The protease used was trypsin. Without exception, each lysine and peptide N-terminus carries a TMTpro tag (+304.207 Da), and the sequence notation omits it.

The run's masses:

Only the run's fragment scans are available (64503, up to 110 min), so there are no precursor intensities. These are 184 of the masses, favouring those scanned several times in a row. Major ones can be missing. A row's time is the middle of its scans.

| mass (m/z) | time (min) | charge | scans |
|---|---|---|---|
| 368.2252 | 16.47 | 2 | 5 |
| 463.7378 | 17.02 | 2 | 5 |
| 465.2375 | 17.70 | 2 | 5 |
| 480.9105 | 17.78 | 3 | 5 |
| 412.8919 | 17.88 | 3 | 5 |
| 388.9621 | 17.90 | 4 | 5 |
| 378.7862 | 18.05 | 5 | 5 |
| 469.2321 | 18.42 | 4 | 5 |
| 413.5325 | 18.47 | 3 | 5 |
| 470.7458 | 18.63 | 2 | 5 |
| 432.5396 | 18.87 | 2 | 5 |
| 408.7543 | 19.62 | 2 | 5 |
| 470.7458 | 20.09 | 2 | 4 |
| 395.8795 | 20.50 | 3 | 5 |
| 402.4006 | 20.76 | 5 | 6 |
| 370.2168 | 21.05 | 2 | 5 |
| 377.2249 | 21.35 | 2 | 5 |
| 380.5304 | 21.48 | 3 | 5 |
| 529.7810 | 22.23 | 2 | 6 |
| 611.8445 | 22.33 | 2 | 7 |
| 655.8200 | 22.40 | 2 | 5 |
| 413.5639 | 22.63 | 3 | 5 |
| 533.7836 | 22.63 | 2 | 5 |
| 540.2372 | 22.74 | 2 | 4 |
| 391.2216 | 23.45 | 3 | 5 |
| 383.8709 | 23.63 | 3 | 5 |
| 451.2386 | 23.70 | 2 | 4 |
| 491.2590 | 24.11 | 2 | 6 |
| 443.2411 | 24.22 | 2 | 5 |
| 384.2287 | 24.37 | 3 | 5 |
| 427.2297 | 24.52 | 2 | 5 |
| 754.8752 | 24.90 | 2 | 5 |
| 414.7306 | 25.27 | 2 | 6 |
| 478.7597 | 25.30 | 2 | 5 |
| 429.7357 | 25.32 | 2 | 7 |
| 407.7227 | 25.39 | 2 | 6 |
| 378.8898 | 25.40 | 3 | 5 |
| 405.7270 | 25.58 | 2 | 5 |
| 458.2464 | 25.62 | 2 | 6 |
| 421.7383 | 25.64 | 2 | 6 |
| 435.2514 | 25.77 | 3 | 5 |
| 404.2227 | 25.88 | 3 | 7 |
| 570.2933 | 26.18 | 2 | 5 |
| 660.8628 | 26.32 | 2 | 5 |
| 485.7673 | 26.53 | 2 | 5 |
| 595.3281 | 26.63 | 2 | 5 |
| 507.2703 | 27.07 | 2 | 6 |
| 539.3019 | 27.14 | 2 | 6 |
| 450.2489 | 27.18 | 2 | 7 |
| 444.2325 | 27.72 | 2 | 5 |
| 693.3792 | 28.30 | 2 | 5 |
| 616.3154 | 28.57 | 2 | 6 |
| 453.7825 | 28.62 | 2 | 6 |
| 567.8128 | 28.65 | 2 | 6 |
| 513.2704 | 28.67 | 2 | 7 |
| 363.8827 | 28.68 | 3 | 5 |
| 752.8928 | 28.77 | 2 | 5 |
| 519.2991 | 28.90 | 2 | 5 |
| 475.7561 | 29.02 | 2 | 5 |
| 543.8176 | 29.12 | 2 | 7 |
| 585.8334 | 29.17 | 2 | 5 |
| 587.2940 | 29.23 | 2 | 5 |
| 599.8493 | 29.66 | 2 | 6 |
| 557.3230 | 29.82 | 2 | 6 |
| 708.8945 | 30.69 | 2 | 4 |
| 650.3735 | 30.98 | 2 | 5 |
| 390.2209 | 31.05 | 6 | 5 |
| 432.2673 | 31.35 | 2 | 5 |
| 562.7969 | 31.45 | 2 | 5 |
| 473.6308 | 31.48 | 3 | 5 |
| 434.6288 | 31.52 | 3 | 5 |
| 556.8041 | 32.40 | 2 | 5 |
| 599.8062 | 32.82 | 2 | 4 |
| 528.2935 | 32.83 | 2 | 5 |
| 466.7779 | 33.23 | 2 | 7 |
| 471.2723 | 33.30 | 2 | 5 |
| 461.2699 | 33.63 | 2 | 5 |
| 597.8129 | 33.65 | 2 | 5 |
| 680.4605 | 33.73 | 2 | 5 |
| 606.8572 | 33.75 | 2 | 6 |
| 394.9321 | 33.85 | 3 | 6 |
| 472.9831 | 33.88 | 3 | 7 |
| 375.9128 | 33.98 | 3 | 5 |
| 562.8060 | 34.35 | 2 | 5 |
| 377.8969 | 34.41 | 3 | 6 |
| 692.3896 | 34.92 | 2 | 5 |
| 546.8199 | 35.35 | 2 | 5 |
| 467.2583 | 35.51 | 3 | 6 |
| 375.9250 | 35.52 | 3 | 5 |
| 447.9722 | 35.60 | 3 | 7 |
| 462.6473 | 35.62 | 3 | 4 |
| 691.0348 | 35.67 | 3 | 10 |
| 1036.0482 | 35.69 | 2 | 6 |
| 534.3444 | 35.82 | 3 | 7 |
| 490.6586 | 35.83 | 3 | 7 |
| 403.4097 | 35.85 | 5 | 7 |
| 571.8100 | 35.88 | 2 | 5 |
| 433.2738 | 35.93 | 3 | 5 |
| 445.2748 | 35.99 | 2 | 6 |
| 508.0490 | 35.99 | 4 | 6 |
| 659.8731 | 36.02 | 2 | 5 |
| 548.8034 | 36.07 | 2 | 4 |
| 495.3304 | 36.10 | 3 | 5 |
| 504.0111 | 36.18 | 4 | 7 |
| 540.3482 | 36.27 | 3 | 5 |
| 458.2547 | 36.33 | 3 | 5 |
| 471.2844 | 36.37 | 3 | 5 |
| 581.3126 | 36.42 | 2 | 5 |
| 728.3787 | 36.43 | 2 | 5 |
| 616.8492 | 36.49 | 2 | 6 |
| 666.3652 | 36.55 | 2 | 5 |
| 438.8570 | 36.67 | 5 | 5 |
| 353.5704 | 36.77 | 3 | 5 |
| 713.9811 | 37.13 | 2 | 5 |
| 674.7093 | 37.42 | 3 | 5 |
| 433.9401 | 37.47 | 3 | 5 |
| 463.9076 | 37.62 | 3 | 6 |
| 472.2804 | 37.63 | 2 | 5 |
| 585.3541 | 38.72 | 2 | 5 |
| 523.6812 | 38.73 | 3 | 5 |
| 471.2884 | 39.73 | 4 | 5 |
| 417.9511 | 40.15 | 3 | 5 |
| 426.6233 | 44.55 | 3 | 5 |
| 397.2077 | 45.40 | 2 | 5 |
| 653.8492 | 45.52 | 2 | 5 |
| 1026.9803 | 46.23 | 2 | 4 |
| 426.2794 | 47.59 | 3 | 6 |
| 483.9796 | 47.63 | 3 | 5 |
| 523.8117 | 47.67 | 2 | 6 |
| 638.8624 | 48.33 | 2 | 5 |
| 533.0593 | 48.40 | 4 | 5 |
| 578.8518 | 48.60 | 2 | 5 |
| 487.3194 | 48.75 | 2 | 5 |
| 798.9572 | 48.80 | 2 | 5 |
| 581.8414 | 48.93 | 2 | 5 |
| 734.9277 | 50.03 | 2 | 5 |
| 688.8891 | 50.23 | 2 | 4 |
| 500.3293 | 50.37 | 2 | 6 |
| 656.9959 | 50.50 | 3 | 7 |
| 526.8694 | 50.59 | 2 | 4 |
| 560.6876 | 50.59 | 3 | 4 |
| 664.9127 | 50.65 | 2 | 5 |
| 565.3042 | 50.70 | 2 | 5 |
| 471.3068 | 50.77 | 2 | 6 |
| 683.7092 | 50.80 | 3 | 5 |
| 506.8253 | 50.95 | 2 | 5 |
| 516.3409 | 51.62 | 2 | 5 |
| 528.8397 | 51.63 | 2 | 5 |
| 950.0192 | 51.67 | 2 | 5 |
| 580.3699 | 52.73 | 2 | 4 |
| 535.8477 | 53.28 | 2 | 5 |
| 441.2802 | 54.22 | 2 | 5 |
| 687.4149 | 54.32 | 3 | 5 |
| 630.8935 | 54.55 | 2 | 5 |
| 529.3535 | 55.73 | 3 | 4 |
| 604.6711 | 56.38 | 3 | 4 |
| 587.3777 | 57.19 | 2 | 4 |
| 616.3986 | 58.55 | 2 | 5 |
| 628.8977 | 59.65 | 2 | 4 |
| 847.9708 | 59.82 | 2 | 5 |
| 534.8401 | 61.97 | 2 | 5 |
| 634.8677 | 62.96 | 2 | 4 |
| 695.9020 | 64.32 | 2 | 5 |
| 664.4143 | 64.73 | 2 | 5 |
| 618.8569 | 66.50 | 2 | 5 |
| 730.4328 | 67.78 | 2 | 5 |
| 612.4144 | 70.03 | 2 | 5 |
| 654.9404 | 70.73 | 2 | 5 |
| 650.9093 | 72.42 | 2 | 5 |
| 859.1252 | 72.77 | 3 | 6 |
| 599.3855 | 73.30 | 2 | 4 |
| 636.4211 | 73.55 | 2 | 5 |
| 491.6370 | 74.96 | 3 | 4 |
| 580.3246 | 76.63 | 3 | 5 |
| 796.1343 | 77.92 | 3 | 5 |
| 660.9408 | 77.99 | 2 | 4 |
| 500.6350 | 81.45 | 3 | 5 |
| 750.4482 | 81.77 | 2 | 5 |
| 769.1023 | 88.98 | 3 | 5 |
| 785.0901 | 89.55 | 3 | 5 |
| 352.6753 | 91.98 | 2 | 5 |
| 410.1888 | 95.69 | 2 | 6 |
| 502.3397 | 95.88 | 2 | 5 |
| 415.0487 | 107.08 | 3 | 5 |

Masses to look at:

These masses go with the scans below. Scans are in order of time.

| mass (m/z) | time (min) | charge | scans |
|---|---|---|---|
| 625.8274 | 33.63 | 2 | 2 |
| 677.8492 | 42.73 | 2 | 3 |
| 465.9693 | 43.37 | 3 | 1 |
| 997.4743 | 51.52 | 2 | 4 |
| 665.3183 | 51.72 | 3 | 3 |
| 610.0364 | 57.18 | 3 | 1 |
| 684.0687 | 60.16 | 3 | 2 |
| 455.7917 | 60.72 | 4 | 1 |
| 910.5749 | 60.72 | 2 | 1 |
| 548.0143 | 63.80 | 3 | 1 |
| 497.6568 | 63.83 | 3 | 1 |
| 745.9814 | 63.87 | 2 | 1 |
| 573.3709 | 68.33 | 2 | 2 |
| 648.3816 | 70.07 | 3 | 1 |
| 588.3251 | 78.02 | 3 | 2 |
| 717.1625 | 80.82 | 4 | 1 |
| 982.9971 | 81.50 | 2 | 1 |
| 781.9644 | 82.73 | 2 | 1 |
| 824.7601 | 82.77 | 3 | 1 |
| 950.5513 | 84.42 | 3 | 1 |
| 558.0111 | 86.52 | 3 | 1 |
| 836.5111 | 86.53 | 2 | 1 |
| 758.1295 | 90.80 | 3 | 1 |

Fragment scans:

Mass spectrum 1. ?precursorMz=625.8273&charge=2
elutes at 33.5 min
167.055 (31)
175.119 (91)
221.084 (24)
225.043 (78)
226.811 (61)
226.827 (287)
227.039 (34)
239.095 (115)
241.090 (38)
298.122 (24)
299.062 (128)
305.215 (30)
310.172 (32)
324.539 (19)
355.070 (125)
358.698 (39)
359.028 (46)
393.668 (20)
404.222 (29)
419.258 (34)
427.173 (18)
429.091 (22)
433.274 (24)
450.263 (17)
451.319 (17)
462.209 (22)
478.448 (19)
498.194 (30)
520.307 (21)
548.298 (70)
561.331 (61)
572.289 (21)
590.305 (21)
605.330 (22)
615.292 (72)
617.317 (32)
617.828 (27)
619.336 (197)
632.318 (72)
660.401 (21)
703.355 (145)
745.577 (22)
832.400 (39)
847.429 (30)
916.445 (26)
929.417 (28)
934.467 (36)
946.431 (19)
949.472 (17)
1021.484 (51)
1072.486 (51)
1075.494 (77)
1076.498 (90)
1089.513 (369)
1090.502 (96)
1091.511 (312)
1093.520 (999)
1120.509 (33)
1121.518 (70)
Ion assignments: b_3+ = 619.34 | y_7+ = 703.36 | y_1+ = 175.12 | y_6-NH3+ = 615.29 | y_6+ = 632.32 | b_2+ = 548.30 | y_8+ = 832.40 | b_6+ = 934.47 | b_1+ = 419.26 | p-NH3++ = 617.32 | b_5+ = 847.43 | whole tag = 305.22 | y_4+ = 404.22 | b_6-H2O+ = 916.45 | a_2+ = 520.31
Peptide matches: {"NEAPMSAAR": "confident, 99%"}

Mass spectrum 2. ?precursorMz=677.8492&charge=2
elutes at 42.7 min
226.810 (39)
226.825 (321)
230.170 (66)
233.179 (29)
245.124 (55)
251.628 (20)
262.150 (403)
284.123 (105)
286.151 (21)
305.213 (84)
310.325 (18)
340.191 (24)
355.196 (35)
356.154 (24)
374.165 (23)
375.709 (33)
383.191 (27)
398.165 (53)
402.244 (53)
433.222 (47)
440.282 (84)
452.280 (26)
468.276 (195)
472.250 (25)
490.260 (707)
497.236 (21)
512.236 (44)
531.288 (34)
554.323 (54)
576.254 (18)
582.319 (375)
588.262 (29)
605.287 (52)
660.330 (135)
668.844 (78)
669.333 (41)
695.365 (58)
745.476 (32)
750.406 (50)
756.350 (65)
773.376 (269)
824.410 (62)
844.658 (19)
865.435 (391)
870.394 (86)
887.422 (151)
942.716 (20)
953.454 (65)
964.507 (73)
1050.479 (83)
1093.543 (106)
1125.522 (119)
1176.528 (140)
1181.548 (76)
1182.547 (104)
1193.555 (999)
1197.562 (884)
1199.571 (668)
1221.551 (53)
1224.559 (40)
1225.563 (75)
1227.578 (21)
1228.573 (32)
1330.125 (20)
Ion assignments: y_4+ = 490.26 | y_2+ = 262.15 | b_5+ = 865.44 | b_2+ = 582.32 | y_7+ = 773.38 | b_1+ = 468.28 | y_8+ = 887.42 | b_7+ = 1093.54 | int PAD = 284.12 | y_8-NH3+ = 870.39 | a_1+ = 440.28 | whole tag = 305.21 | p-H2O++ = 668.84 | b_6+ = 964.51 | y_7-NH3+ = 756.35 | y_2-NH3+ = 245.12 | a_2+ = 554.32 | int NPAD = 398.17 | y_5+ = 605.29 | b_4+ = 750.41 | int PADVE = 512.24 | p-NH3++ = 669.33 | y_5-NH3+ = 588.26 | int PADV = 383.19 | y_4-H2O+ = 472.25 | y_3-NH3+ = 374.17
Peptide matches: {"YNPADVESR": "confident, 99%"}

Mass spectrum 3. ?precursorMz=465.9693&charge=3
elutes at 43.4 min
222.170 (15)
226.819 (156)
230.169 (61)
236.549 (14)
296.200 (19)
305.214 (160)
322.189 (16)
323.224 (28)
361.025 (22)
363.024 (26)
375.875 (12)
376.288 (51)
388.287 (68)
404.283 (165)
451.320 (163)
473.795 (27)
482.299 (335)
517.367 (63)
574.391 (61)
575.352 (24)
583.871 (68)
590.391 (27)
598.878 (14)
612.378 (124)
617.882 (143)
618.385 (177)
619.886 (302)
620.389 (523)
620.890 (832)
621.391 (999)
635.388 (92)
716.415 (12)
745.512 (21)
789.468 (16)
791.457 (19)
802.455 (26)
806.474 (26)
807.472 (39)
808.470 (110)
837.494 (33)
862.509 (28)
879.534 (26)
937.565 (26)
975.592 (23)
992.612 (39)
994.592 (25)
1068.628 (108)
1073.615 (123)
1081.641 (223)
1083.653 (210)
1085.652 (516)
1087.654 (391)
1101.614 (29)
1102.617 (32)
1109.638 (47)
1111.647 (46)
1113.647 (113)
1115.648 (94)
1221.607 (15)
Ion assignments: b_1+ = 404.28 | y_1+ = 451.32 | whole tag = 305.21 | b_2+ = 517.37 | b_3+ = 574.39 | a_1+ = 376.29 | y_6+ = 992.61 | y_5-NH3+ = 862.51 | y_2-NH3+ = 590.39 | y_5+ = 879.53 | y_6-NH3+ = 975.59
Peptide matches: {"VLGNTRK": "fairly confident, 85%"}

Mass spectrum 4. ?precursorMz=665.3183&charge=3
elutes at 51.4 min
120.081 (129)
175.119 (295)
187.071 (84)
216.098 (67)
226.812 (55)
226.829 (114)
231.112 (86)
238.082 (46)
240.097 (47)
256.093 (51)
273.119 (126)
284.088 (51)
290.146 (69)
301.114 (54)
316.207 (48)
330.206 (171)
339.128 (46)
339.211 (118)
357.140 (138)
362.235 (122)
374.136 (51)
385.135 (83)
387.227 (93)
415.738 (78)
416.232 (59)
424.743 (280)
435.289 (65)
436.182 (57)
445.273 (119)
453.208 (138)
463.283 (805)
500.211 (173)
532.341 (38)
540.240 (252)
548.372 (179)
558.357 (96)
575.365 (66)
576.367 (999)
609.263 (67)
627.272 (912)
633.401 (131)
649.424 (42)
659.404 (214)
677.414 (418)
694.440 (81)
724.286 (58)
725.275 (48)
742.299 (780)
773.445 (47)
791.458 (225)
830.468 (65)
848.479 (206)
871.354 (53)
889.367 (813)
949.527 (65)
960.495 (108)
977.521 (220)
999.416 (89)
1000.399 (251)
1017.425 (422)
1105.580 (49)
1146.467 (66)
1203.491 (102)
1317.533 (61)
Ion assignments: b_3+ = 576.37 | y_5+ = 627.27 | y_7+ = 889.37 | b_2+ = 463.28 | y_6+ = 742.30 | y_8+ = 1017.43 | b_4+ = 677.41 | y_1+ = 175.12 | y_4+ = 540.24 | y_8-NH3+ = 1000.40 | b_5+ = 791.46 | b_7+ = 977.52 | b_4-H2O+ = 659.40 | b_6+ = 848.48 | a_3+ = 548.37 | y_8-H2O++ = 500.21 | y_3+ = 453.21 | imm F = 120.08 | y_2-NH3+ = 273.12 | b_1+ = 362.24 | b_2-H2O+ = 445.27 | b_7-NH3+ = 960.50 | y_10+ = 1203.49 | b_3-H2O+ = 558.36 | y_8-H2O+ = 999.42 | int GE = 187.07 | y_2+ = 290.15 | y_5-H2O+ = 609.26 | int TN = 216.10 | y_9+ = 1146.47 | a_2+ = 435.29 | b_6-H2O+ = 830.47 | a_7+ = 949.53 | y_11+ = 1317.53 | y_6-H2O+ = 724.29 | y_3-NH3+ = 436.18 | int NGE = 301.11 | y_7-H2O+ = 871.35 | b_8+ = 1105.58 | y_6-NH3+ = 725.28 | b_5-H2O+ = 773.45 | a_4+ = 649.42
Peptide matches: {"GTLTNGEQFDSSYDR": "confident, 99%"}

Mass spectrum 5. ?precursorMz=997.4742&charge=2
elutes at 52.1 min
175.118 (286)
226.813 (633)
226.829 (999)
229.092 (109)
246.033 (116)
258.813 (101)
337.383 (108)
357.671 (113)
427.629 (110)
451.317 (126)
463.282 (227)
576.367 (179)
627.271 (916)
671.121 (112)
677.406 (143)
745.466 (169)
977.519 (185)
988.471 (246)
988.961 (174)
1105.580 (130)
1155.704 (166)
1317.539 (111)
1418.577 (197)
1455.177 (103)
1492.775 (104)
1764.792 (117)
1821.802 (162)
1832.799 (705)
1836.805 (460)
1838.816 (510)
The same neutral mass as scan 4, at another charge. Shared peaks include scan 4's b_2+, b_3+, b_4+, b_7+, b_8+, y_1+, y_5+ and y_11+.
Ion assignments: y_5+ = 627.27 | y_1+ = 175.12 | p-H2O++ = 988.47 | b_2+ = 463.28 | y_12+ = 1418.58 | b_7+ = 977.52 | b_3+ = 576.37 | p-NH3++ = 988.96 | b_4+ = 677.41 | b_8+ = 1105.58 | y_11+ = 1317.54
Peptide matches: {"GTLTNGEQFDSSYDR": "confident, 99%"}

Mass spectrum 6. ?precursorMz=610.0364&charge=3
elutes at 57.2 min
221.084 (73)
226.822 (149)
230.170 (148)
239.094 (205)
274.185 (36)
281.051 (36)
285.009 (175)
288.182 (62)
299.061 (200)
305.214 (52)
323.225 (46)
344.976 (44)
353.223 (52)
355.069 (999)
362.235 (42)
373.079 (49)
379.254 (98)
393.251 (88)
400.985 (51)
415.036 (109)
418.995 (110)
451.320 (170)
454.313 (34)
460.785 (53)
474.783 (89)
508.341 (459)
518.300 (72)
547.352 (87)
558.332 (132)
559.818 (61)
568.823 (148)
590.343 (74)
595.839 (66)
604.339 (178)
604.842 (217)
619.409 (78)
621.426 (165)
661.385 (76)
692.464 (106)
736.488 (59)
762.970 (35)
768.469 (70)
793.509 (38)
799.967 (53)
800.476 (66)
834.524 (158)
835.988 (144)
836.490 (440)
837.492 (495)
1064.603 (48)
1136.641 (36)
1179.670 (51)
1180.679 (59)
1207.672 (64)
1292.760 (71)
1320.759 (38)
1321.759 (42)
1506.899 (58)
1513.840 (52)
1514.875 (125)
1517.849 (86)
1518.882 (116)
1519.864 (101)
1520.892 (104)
Ion assignments: y_2+ = 508.34 | b_8++ 13C = 604.84 | b_8++ = 604.34 | y_1+ = 451.32 | y_3+ = 621.43 | b_7++ = 568.82 | b_2-NH3+ = 558.33 | y_4+ = 692.46 | b_5++ = 474.78 | b_4++ = 393.25 | b_6++ = 518.30 | a_9+ = 1292.76 | b_4-NH3+ = 768.47 | b_8+ = 1207.67 | b_2++ = 288.18 | b_7-H2O++ = 559.82 | whole tag = 305.21 | b_9+ 13C = 1321.76 | b_9+ = 1320.76 | y_5+ = 793.51 | b_7+ = 1136.64
Peptide matches: {"RNPLYSTAIGK": "confident, 99%"}

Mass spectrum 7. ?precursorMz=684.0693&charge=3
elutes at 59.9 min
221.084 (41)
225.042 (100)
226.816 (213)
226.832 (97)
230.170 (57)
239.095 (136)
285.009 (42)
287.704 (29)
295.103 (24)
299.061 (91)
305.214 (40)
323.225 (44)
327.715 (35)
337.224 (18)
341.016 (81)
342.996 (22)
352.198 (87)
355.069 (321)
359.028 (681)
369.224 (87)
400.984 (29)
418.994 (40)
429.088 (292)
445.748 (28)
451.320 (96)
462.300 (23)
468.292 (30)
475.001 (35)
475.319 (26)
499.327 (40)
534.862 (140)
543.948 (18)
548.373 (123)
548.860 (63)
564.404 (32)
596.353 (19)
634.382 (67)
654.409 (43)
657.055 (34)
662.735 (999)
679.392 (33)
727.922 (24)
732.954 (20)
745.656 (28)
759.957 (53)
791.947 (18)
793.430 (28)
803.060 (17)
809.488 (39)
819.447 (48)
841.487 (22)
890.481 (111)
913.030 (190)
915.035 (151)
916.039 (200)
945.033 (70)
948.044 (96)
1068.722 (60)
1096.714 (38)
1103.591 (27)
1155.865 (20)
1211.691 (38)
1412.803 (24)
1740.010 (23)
Ion assignments: p-CH4SO+++ = 662.74 | y_8-CH4SO+ = 890.48 | y_3-NH3+ = 352.20 | y_3+ = 369.22 | b_8++ = 548.86 | a_8+ = 1068.72 | b_10++ = 654.41 | b_7++ = 499.33 | whole tag = 305.21 | b_8+ = 1096.71 | b_3-NH3++ = 327.72 | y_6-CH4SO+ = 679.39 | y_4+ = 468.29 | b_2++ = 287.70 | y_7-CH4SO+ = 793.43 | y_11-CH4SO+ = 1103.59 | y_14-CH4SO+ = 1412.80 | b_11++ = 727.92 | b_6-NH3++ = 462.30 | b_13++ = 841.49 | y_5+ = 596.35 | b_12++ = 791.95
Peptide matches: {"LRPLVGGVPNM(+15.99)QVPPR": "fairly confident, 90%"}

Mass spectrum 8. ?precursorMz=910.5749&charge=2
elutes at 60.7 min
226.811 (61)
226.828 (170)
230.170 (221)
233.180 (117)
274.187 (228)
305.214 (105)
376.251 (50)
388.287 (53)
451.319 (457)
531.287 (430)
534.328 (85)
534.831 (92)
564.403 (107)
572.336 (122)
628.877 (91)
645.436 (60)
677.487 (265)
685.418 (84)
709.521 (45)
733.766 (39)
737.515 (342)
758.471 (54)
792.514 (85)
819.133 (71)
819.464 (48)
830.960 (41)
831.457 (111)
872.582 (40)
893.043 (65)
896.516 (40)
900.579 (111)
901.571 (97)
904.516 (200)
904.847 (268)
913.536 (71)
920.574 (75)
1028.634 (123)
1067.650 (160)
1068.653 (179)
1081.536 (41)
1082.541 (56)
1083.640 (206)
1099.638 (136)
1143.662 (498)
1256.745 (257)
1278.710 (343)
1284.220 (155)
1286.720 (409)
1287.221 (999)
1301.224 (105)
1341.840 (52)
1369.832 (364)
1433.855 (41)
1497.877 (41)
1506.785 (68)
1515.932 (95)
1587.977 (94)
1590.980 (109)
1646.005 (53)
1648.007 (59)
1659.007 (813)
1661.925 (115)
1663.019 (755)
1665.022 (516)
Ion assignments: b_4+ = 1143.66 | y_1+ = 451.32 | b_6+ = 1369.83 | b_1+ = 737.52 | y_3+ = 677.49 | b_5+ = 1256.75 | y_6+ = 1083.64 | b_3+ = 1028.63 | b_4++ = 572.34 | b_2+ = 900.58 | y_2+ = 564.40 | whole tag = 305.21 | p-H2O++ = 901.57 | b_5++ = 628.88 | y_4+ = 792.51 | b_6++ = 685.42 | y_5+ = 920.57 | a_6+ = 1341.84 | a_1+ = 709.52 | a_2+ = 872.58
Peptide matches: {"KYQDLIK": "confident, 99%"}
Probably mixed in: ALRPLPDKFHGLQDQEVR/3 at m/z 909.86, with y_2+ = 274.19 | y_4+ = 531.29 | b_3+ = 645.44 | b_7+ = 1067.65 | y_9+ = 1081.54

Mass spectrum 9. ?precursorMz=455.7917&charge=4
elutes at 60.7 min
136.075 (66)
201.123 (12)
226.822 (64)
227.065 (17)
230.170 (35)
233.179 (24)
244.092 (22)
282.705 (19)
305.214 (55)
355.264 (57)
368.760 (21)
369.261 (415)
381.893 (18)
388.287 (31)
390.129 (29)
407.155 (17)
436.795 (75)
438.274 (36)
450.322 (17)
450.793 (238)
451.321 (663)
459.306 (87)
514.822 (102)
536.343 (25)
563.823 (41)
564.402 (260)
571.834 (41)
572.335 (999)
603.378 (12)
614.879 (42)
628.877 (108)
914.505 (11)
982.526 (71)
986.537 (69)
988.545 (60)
The same neutral mass as scan 8, at another charge and at about the same time. Recurring here: scan 8's b_4++, b_5++, y_1+ and y_2+.
Ion assignments: b_4++ = 572.34 | y_1+ = 451.32 | b_1++ = 369.26 | y_2+ = 564.40 | b_2++ = 450.79 | b_5++ = 628.88 | b_3++ = 514.82 | imm Y = 136.08 | whole tag = 305.21 | b_4-NH3++ = 563.82 | int QD = 244.09 | y_2++ = 282.71 | int YQD = 407.16
Peptide matches: {"KYQDLIK": "confident, 99%"}

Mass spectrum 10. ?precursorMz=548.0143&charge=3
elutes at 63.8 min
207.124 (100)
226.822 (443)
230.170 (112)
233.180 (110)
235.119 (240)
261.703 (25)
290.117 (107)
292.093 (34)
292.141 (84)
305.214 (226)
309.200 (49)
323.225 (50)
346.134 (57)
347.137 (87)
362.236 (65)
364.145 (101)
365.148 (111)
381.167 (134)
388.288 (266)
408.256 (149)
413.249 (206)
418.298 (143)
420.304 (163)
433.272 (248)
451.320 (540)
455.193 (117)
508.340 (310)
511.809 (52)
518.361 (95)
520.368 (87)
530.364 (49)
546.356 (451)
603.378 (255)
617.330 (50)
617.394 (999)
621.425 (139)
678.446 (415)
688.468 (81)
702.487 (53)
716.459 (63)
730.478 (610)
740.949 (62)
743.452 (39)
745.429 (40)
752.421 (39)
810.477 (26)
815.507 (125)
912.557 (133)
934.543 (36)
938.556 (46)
Ion assignments: b_4+ = 617.39 | b_5+ = 730.48 | y_1+ = 451.32 | b_3+ = 546.36 | y_4+ = 678.45 | y_2+ = 508.34 | b_2+ = 433.27 | int PH = 235.12 | whole tag = 305.21 | y_5++ = 408.26 | y_3+ = 621.43 | y_6+ = 912.56 | y_5+ = 815.51 | int PH-CO = 207.12 | a_3+ = 518.36 | int PHG = 292.14 | b_1+ = 362.24 | a_5+ = 702.49
Peptide matches: {"GAIALPHGLGK": "confident, 99%"}

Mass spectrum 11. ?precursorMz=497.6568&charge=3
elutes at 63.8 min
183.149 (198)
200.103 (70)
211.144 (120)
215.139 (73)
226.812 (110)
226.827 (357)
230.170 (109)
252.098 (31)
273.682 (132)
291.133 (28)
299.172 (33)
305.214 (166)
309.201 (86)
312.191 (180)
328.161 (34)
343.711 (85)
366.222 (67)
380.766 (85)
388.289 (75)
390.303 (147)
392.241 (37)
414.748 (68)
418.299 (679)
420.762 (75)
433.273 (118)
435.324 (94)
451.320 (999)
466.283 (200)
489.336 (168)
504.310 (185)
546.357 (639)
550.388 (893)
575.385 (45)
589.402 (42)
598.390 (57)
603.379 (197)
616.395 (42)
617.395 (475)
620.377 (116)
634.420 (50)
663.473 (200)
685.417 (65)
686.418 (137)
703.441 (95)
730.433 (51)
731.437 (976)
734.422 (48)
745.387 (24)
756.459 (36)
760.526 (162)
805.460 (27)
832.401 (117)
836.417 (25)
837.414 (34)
Ion assignments: y_1+ = 451.32 | b_4+ = 731.44 | y_2+ = 550.39 | b_1+ = 418.30 | b_2+ = 546.36 | b_3+ = 617.40 | y_3+ = 663.47 | int PL-CO = 183.15 | whole tag = 305.21 | y_4+ = 760.53 | a_1+ = 390.30 | int PL = 211.14 | a_4+ = 703.44 | y_4++ = 380.77 | int QA = 200.10 | a_3+ = 589.40
Peptide matches: {"IQANPLVK": "confident, 99%"}

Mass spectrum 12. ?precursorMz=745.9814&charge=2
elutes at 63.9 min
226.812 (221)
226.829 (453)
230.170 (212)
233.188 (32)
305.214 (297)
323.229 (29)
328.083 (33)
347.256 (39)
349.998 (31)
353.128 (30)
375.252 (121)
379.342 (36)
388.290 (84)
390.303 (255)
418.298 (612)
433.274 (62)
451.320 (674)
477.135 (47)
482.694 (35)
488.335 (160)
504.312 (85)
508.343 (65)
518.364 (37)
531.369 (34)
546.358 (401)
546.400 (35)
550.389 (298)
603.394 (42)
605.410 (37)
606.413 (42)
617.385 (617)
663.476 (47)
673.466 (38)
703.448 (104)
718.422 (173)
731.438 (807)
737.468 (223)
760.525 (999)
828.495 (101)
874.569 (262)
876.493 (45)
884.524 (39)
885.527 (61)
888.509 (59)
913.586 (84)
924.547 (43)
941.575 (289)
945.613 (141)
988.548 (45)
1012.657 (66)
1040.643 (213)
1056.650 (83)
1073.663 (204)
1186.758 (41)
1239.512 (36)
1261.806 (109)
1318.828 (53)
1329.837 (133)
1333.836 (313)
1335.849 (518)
The same neutral mass as scan 11, in a different charge state and at about the same time. Shared peaks include that scan's b_1+, b_2+, b_4+, y_1+, y_2+, y_3+ and y_4+.
Ion assignments: y_4+ = 760.53 | b_4+ = 731.44 | y_1+ = 451.32 | b_1+ = 418.30 | b_2+ = 546.36 | y_2+ = 550.39 | whole tag = 305.21 | b_6+ = 941.58 | y_5+ = 874.57 | a_1+ = 390.30 | p-NH3++ = 737.47 | b_7+ = 1040.64 | y_7+ = 1073.66 | y_6+ = 945.61 | a_4+ = 703.45 | b_5+ = 828.50 | a_6+ = 913.59 | y_3+ = 663.48 | b_6-NH3+ = 924.55 | a_2+ = 518.36
Peptide matches: {"IQANPLVK": "confident, 99%"}

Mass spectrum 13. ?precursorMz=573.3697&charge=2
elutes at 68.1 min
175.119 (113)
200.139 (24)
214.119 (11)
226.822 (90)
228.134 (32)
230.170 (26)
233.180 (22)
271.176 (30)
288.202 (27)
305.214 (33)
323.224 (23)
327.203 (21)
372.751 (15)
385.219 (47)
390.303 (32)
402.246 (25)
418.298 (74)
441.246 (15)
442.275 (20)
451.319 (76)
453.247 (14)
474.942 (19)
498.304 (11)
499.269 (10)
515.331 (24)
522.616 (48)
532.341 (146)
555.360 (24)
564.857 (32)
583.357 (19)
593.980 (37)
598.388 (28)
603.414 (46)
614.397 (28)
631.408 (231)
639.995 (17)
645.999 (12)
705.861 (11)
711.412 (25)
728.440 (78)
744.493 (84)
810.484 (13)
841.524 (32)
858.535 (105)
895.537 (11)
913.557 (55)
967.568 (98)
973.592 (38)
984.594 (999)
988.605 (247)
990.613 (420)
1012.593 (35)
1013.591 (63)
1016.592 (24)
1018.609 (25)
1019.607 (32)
Ion assignments: b_3+ = 631.41 | b_2+ = 532.34 | y_1+ = 175.12 | b_5+ = 858.54 | b_4+ = 744.49 | y_6+ = 728.44 | b_1+ = 418.30 | y_3-NH3+ = 385.22 | a_3+ = 603.41 | whole tag = 305.21 | a_1+ = 390.30 | p-NH3++ = 564.86 | y_2-NH3+ = 271.18 | y_5+ = 614.40 | y_2+ = 288.20 | y_6-NH3+ = 711.41 | y_3+ = 402.25 | y_4+ = 515.33 | int NVI = 327.20 | int NVIN = 441.25 | y_4-NH3+ = 498.30
Peptide matches: {"LNVINIR": "confident, 99%"}

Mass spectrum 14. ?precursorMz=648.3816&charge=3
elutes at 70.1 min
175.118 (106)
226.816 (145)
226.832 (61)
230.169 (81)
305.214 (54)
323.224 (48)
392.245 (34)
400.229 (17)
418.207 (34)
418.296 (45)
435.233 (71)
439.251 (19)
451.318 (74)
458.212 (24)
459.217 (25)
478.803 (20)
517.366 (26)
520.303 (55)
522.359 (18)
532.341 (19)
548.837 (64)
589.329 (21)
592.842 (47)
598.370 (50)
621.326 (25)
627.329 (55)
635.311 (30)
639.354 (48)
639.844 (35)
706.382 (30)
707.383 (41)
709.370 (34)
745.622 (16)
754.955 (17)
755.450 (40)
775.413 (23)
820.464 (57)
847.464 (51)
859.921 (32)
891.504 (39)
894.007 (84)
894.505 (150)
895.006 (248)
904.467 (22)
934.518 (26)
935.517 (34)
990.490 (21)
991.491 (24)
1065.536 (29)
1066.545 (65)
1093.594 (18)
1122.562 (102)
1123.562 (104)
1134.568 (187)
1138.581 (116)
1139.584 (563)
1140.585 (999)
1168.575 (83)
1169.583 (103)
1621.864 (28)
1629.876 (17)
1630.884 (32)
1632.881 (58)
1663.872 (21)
Ion assignments: y_1+ = 175.12 | y_3+ = 435.23 | b_4++ = 548.84 | whole tag = 305.21 | y_7+ = 847.46 | b_5++ = 598.37 | b_1+ = 418.30 | y_3-NH3+ = 418.21 | y_5+ = 635.31 | b_8++ = 754.96
Peptide matches: {"LMKDVIAEPYR": "fairly confident, 90%"}

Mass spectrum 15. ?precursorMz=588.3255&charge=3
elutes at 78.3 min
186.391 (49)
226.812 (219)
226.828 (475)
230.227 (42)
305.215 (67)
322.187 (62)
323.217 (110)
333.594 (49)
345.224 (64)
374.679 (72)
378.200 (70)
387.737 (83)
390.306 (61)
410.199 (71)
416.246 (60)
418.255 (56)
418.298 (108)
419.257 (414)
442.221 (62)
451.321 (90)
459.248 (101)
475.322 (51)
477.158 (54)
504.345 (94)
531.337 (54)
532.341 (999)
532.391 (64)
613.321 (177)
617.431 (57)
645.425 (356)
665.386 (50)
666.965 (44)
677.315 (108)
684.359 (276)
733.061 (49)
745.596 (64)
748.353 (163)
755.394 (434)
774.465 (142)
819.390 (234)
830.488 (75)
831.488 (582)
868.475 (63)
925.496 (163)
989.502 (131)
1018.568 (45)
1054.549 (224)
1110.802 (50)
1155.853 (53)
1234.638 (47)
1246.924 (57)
Ion assignments: b_2+ = 532.34 | b_5+ = 831.49 | y_7-CH4SO+ = 755.39 | b_1+ = 419.26 | b_3+ = 645.43 | y_6-CH4SO+ = 684.36 | y_7+ = 819.39 | y_5-CH4SO+ = 613.32 | y_9-CH4SO+ = 925.50 | y_6+ = 748.35 | b_4+ = 774.47 | y_9+ = 989.50 | y_5+ = 677.32 | y_3+ = 459.25 | a_2+ = 504.35 | y_6++ = 374.68 | y_7++ = 410.20 | y_7-CH4SO++ = 378.20 | whole tag = 305.22 | y_8-CH4SO+ = 868.48 | y_3-NH3+ = 442.22 | y_2+ = 322.19 | a_3+ = 617.43
Peptide matches: {"NLIEGIAAAM(+15.99)HFR": "confident, 99%"}

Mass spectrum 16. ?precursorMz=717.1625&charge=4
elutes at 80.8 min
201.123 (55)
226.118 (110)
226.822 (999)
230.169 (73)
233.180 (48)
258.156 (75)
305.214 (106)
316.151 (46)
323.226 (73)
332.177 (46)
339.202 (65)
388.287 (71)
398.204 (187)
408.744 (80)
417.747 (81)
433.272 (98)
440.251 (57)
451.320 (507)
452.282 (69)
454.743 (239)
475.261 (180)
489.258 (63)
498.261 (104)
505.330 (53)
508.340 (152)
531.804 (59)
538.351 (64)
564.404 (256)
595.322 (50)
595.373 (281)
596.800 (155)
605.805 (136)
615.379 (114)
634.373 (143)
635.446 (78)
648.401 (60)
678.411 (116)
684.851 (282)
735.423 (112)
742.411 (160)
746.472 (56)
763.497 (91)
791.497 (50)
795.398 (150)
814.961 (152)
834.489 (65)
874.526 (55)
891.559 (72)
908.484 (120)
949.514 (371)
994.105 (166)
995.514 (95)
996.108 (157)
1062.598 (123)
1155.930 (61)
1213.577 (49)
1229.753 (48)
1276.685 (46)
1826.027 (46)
Ion assignments: y_1+ = 451.32 | y_2+ = 564.40 | b_4+ = 795.40 | b_5+ = 908.48 | y_8++ = 615.38 | whole tag = 305.21 | b_1+ = 433.27 | b_6+ = 995.51 | y_4+ = 763.50 | y_3+ = 635.45 | y_5+ = 891.56 | int PQL = 339.20 | int ITPQ = 440.25 | y_4-NH3+ = 746.47 | y_5-NH3+ = 874.53 | int PQLQQ = 595.32 | y_8+ = 1229.75
Peptide matches: {"QTM(+15.99)NLSQSLVITPQLQQAIK": "confident, 99%"}

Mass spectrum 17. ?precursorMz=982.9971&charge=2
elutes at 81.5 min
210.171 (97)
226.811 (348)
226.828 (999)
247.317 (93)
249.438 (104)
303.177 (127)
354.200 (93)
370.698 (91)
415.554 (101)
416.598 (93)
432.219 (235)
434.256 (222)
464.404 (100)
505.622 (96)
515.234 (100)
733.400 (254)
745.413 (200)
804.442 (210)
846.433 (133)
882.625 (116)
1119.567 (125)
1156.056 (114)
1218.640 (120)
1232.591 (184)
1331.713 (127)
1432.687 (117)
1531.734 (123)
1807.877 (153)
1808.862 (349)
Ion assignments: b_4+ = 733.40 | y_3+ = 432.22 | b_1+ = 434.26 | b_5+ = 804.44 | y_10+ = 1232.59 | y_7+ = 846.43 | y_2+ = 303.18 | b_9+ = 1331.71 | b_7+ = 1119.57 | y_13+ = 1531.73 | b_8+ = 1218.64 | y_12+ = 1432.69
Peptide matches: {"EVAEAWEVLSDEQR": "confident, 99%"}

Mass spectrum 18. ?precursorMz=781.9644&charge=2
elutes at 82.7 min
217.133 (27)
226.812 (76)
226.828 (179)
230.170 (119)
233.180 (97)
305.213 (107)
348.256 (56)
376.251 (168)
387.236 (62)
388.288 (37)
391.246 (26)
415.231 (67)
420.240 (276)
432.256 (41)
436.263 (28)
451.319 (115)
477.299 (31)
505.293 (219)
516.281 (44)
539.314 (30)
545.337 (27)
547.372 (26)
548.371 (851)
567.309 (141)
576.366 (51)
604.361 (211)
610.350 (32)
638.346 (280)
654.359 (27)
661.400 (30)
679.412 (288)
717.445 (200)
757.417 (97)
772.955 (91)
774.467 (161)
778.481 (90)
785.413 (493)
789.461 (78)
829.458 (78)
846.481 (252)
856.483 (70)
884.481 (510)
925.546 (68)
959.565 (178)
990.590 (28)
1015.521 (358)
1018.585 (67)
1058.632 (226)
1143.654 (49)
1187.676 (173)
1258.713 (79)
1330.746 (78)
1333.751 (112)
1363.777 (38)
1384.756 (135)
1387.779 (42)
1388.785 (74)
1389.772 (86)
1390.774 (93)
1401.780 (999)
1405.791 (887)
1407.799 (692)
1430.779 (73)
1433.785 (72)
Ion assignments: y_8+ = 846.48 | y_10+ = 1058.63 | b_2+ = 505.29 | b_3+ = 604.36 | b_4+ = 717.45 | y_9+ = 959.57 | y_11+ = 1187.68 | b_1+ = 376.25 | b_5+ = 774.47 | whole tag = 305.21 | p-H2O++ = 772.96 | y_7+ = 789.46 | y_8-NH3+ = 829.46 | y_4-NH3+ = 415.23 | b_7+ = 1018.59 | a_1+ = 348.26 | a_3+ = 576.37 | int PFLTG = 516.28 | y_4+ = 432.26 | a_2+ = 477.30 | a_7+ = 990.59 | y_5+ = 545.34
Peptide matches: {"AEVIGPFLTGVR": "confident, 99%"}

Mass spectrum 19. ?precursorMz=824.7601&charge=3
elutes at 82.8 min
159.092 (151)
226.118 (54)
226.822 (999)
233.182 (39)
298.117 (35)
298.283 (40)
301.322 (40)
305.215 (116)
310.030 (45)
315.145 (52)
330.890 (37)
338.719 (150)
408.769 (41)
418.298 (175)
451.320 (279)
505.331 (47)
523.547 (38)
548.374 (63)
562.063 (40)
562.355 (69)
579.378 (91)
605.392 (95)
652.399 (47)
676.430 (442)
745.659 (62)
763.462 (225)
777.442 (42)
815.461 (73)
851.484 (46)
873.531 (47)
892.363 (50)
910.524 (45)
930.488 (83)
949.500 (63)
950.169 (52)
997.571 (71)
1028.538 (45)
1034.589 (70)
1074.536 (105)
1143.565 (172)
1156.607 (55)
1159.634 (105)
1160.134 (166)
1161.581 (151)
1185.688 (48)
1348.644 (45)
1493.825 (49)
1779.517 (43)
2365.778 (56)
Ion assignments: y_3+ = 676.43 | y_1+ = 451.32 | y_4+ = 763.46 | b_1+ = 418.30 | b_8-H2O+ = 1143.57 | imm W = 159.09 | b_8+ = 1161.58 | y_3++ = 338.72 | whole tag = 305.22 | b_7+ = 1074.54 | y_2+ = 579.38 | b_5+ = 930.49 | b_4+ = 815.46 | y_6+ = 997.57 | y_2-NH3+ = 562.36 | int PQ = 226.12 | int WQ = 315.15 | b_3+ = 652.40 | b_2+ = 505.33 | y_5+ = 910.52
Peptide matches: {"ISFYDGSSWQSFSPQK": "confident, 99%"}

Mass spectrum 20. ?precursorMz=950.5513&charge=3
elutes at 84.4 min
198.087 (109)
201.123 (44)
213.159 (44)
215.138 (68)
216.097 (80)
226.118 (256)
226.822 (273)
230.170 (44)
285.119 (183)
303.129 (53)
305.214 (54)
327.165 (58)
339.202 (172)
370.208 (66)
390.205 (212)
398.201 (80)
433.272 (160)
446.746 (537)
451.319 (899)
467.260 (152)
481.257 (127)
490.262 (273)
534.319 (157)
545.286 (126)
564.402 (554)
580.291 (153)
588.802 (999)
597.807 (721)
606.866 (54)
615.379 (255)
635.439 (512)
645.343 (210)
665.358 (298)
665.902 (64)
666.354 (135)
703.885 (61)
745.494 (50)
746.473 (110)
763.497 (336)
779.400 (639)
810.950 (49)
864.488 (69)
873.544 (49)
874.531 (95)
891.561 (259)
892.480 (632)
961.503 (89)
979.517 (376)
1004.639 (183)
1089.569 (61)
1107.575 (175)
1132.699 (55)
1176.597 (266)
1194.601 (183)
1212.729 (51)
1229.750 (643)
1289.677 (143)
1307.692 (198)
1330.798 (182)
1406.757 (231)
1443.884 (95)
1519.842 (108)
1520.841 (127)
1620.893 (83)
Relative to scan 16, the neutral mass is about 15.99 Da lighter. Shared peaks include scan 16's b_1+, y_1+, y_2+, y_3+, y_4+, y_5+, y_8+ and y_8++. Shifted by that mass: that scan's b_4+ to 779.40, b_5+ to 892.48, b_6+ to 979.52.
Ion assignments: y_1+ = 451.32 | y_8+ = 1229.75 | b_4+ = 779.40 | b_5+ = 892.48 | y_2+ = 564.40 | y_3+ = 635.44 | b_6+ = 979.52 | y_4+ = 763.50 | b_3+ = 665.36 | b_8-H2O+ = 1176.60 | y_5+ = 891.56 | int PQ = 226.12 | y_8++ = 615.38 | b_10+ = 1406.76 | b_9+ = 1307.69 | y_6+ = 1004.64 | int SQS-H2O = 285.12 | b_8+ = 1194.60 | y_9+ = 1330.80 | b_7+ = 1107.58 | int PQL = 339.20 | b_1+ = 433.27 | b_2+ = 534.32 | int PQLQ = 467.26 | b_9-H2O+ = 1289.68 | int PQLQQA = 666.35 | b_11+ 13C = 1520.84 | y_4-NH3+ = 746.47 | int SQ-H2O = 198.09 | b_11+ = 1519.84 | y_10+ = 1443.88 | y_5-NH3+ = 874.53 | b_6-H2O+ = 961.50 | b_12+ = 1620.89 | int SQ = 216.10 | a_5+ = 864.49 | int IT = 215.14 | int QLQ = 370.21 | y_9++ = 665.90 | b_7-H2O+ = 1089.57 | int TPQ = 327.17 | y_7+ = 1132.70 | whole tag = 305.21 | y_8-NH3++ = 606.87 | int SQS = 303.13 | y_8-NH3+ = 1212.73 | int LS = 201.12 | int LV = 213.16
Peptide matches: {"QTMNLSQSLVITPQLQQAIK": "confident, 99%"}

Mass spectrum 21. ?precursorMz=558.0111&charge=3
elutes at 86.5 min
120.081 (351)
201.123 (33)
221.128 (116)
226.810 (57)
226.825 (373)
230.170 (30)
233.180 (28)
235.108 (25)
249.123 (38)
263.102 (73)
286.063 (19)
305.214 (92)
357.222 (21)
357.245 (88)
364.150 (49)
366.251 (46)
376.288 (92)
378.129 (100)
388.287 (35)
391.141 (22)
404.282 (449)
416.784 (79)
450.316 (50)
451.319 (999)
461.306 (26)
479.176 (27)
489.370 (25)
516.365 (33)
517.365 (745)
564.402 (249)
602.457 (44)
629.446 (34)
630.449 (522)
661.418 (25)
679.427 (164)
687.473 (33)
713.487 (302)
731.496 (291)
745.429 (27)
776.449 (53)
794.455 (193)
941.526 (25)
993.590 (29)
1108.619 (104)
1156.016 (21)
Ion assignments: y_1+ = 451.32 | b_2+ = 517.37 | b_3+ = 630.45 | b_1+ = 404.28 | imm F = 120.08 | b_4-H2O+ = 713.49 | b_4+ = 731.50 | y_2+ = 564.40 | y_4+ = 794.46 | y_3+ = 679.43 | int TF-CO = 221.13 | b_7+ = 1108.62 | int FDD = 378.13 | a_1+ = 376.29 | whole tag = 305.21 | int FD = 263.10 | y_4-H2O+ = 776.45 | int TFD = 364.15 | a_3+ = 602.46 | int TF = 249.12 | b_6+ = 993.59 | int TFDD = 479.18 | int FD-CO = 235.11 | y_5+ = 941.53 | a_2+ = 489.37 | y_3-H2O+ = 661.42
Peptide matches: {"VILTFDDLK": "confident, 99%"}

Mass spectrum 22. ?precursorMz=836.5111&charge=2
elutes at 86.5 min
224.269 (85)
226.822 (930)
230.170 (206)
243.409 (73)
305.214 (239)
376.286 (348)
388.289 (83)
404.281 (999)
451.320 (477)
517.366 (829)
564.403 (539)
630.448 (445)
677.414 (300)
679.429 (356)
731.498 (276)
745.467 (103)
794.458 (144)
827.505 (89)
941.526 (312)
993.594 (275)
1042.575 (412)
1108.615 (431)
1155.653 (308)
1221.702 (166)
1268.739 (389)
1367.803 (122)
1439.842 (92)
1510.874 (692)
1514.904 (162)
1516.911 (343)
Same neutral mass as scan 21, at another charge and at about the same time. Shared peaks include scan 21's b_4+, b_6+, b_7+, y_1+, y_2+, y_3+, y_4+ and y_5+.
Ion assignments: b_1+ = 404.28 | b_2+ = 517.37 | y_2+ = 564.40 | y_1+ = 451.32 | b_3+ = 630.45 | b_7+ = 1108.62 | y_6+ = 1042.58 | y_8+ = 1268.74 | y_3+ = 679.43 | a_1+ = 376.29 | y_5+ = 941.53 | y_7+ = 1155.65 | b_4+ = 731.50 | b_6+ = 993.59 | whole tag = 305.21 | b_8+ = 1221.70 | y_4+ = 794.46 | p-H2O++ = 827.51
Peptide matches: {"VILTFDDLK": "confident, 99%"}

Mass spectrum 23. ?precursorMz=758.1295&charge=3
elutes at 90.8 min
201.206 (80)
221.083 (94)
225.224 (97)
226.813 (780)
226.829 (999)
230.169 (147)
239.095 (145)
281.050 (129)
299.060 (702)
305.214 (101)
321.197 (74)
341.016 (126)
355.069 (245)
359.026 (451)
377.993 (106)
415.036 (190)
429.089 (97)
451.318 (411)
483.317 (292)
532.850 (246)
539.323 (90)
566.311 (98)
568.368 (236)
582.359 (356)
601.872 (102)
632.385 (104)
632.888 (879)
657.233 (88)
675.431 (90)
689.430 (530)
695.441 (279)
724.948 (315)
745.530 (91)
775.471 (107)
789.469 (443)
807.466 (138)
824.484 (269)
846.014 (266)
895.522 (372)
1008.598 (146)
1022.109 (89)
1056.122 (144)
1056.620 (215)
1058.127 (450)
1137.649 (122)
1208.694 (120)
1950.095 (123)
Ion assignments: b_6++ = 632.89 | b_7++ = 689.43 | b_9++ = 789.47 | y_1+ = 451.32 | y_5+ = 895.52 | y_2+ = 582.36 | b_8++ = 724.95 | b_3++ = 483.32 | y_3+ = 695.44 | y_4+ = 824.48 | b_10++ = 846.01 | b_4++ = 532.85 | b_5++ = 568.37 | y_6+ = 1008.60 | y_4-NH3+ = 807.47 | y_7+ = 1137.65 | y_8+ = 1208.69 | whole tag = 305.21
Peptide matches: {"DKIVAELAELMK": "confident, 99%"}

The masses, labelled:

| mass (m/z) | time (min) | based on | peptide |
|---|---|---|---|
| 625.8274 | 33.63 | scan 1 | NEAPMSAAR |
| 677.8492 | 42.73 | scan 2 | YNPADVESR |
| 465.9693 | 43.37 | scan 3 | VLGNTRK |
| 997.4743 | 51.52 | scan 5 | GTLTNGEQFDSSYDR |
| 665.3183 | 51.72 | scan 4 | GTLTNGEQFDSSYDR |
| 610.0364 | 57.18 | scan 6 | RNPLYSTAIGK |
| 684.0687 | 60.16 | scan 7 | LRPLVGGVPNM(+15.99)QVPPR |
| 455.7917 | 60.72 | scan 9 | KYQDLIK |
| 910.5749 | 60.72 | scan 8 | KYQDLIK |
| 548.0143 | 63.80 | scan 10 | GAIALPHGLGK |
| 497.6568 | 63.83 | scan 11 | IQANPLVK |
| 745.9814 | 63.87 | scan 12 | IQANPLVK |
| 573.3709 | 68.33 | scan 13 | LNVINIR |
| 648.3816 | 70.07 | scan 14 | LMKDVIAEPYR |
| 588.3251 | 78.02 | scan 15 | NLIEGIAAAM(+15.99)HFR |
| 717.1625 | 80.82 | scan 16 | QTM(+15.99)NLSQSLVITPQLQQAIK |
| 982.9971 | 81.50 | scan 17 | EVAEAWEVLSDEQR |
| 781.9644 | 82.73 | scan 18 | AEVIGPFLTGVR |
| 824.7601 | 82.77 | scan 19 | ISFYDGSSWQSFSPQK |
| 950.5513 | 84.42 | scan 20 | QTMNLSQSLVITPQLQQAIK |
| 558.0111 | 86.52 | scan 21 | VILTFDDLK |
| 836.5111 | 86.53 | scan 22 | VILTFDDLK |
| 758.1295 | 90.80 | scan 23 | DKIVAELAELMK |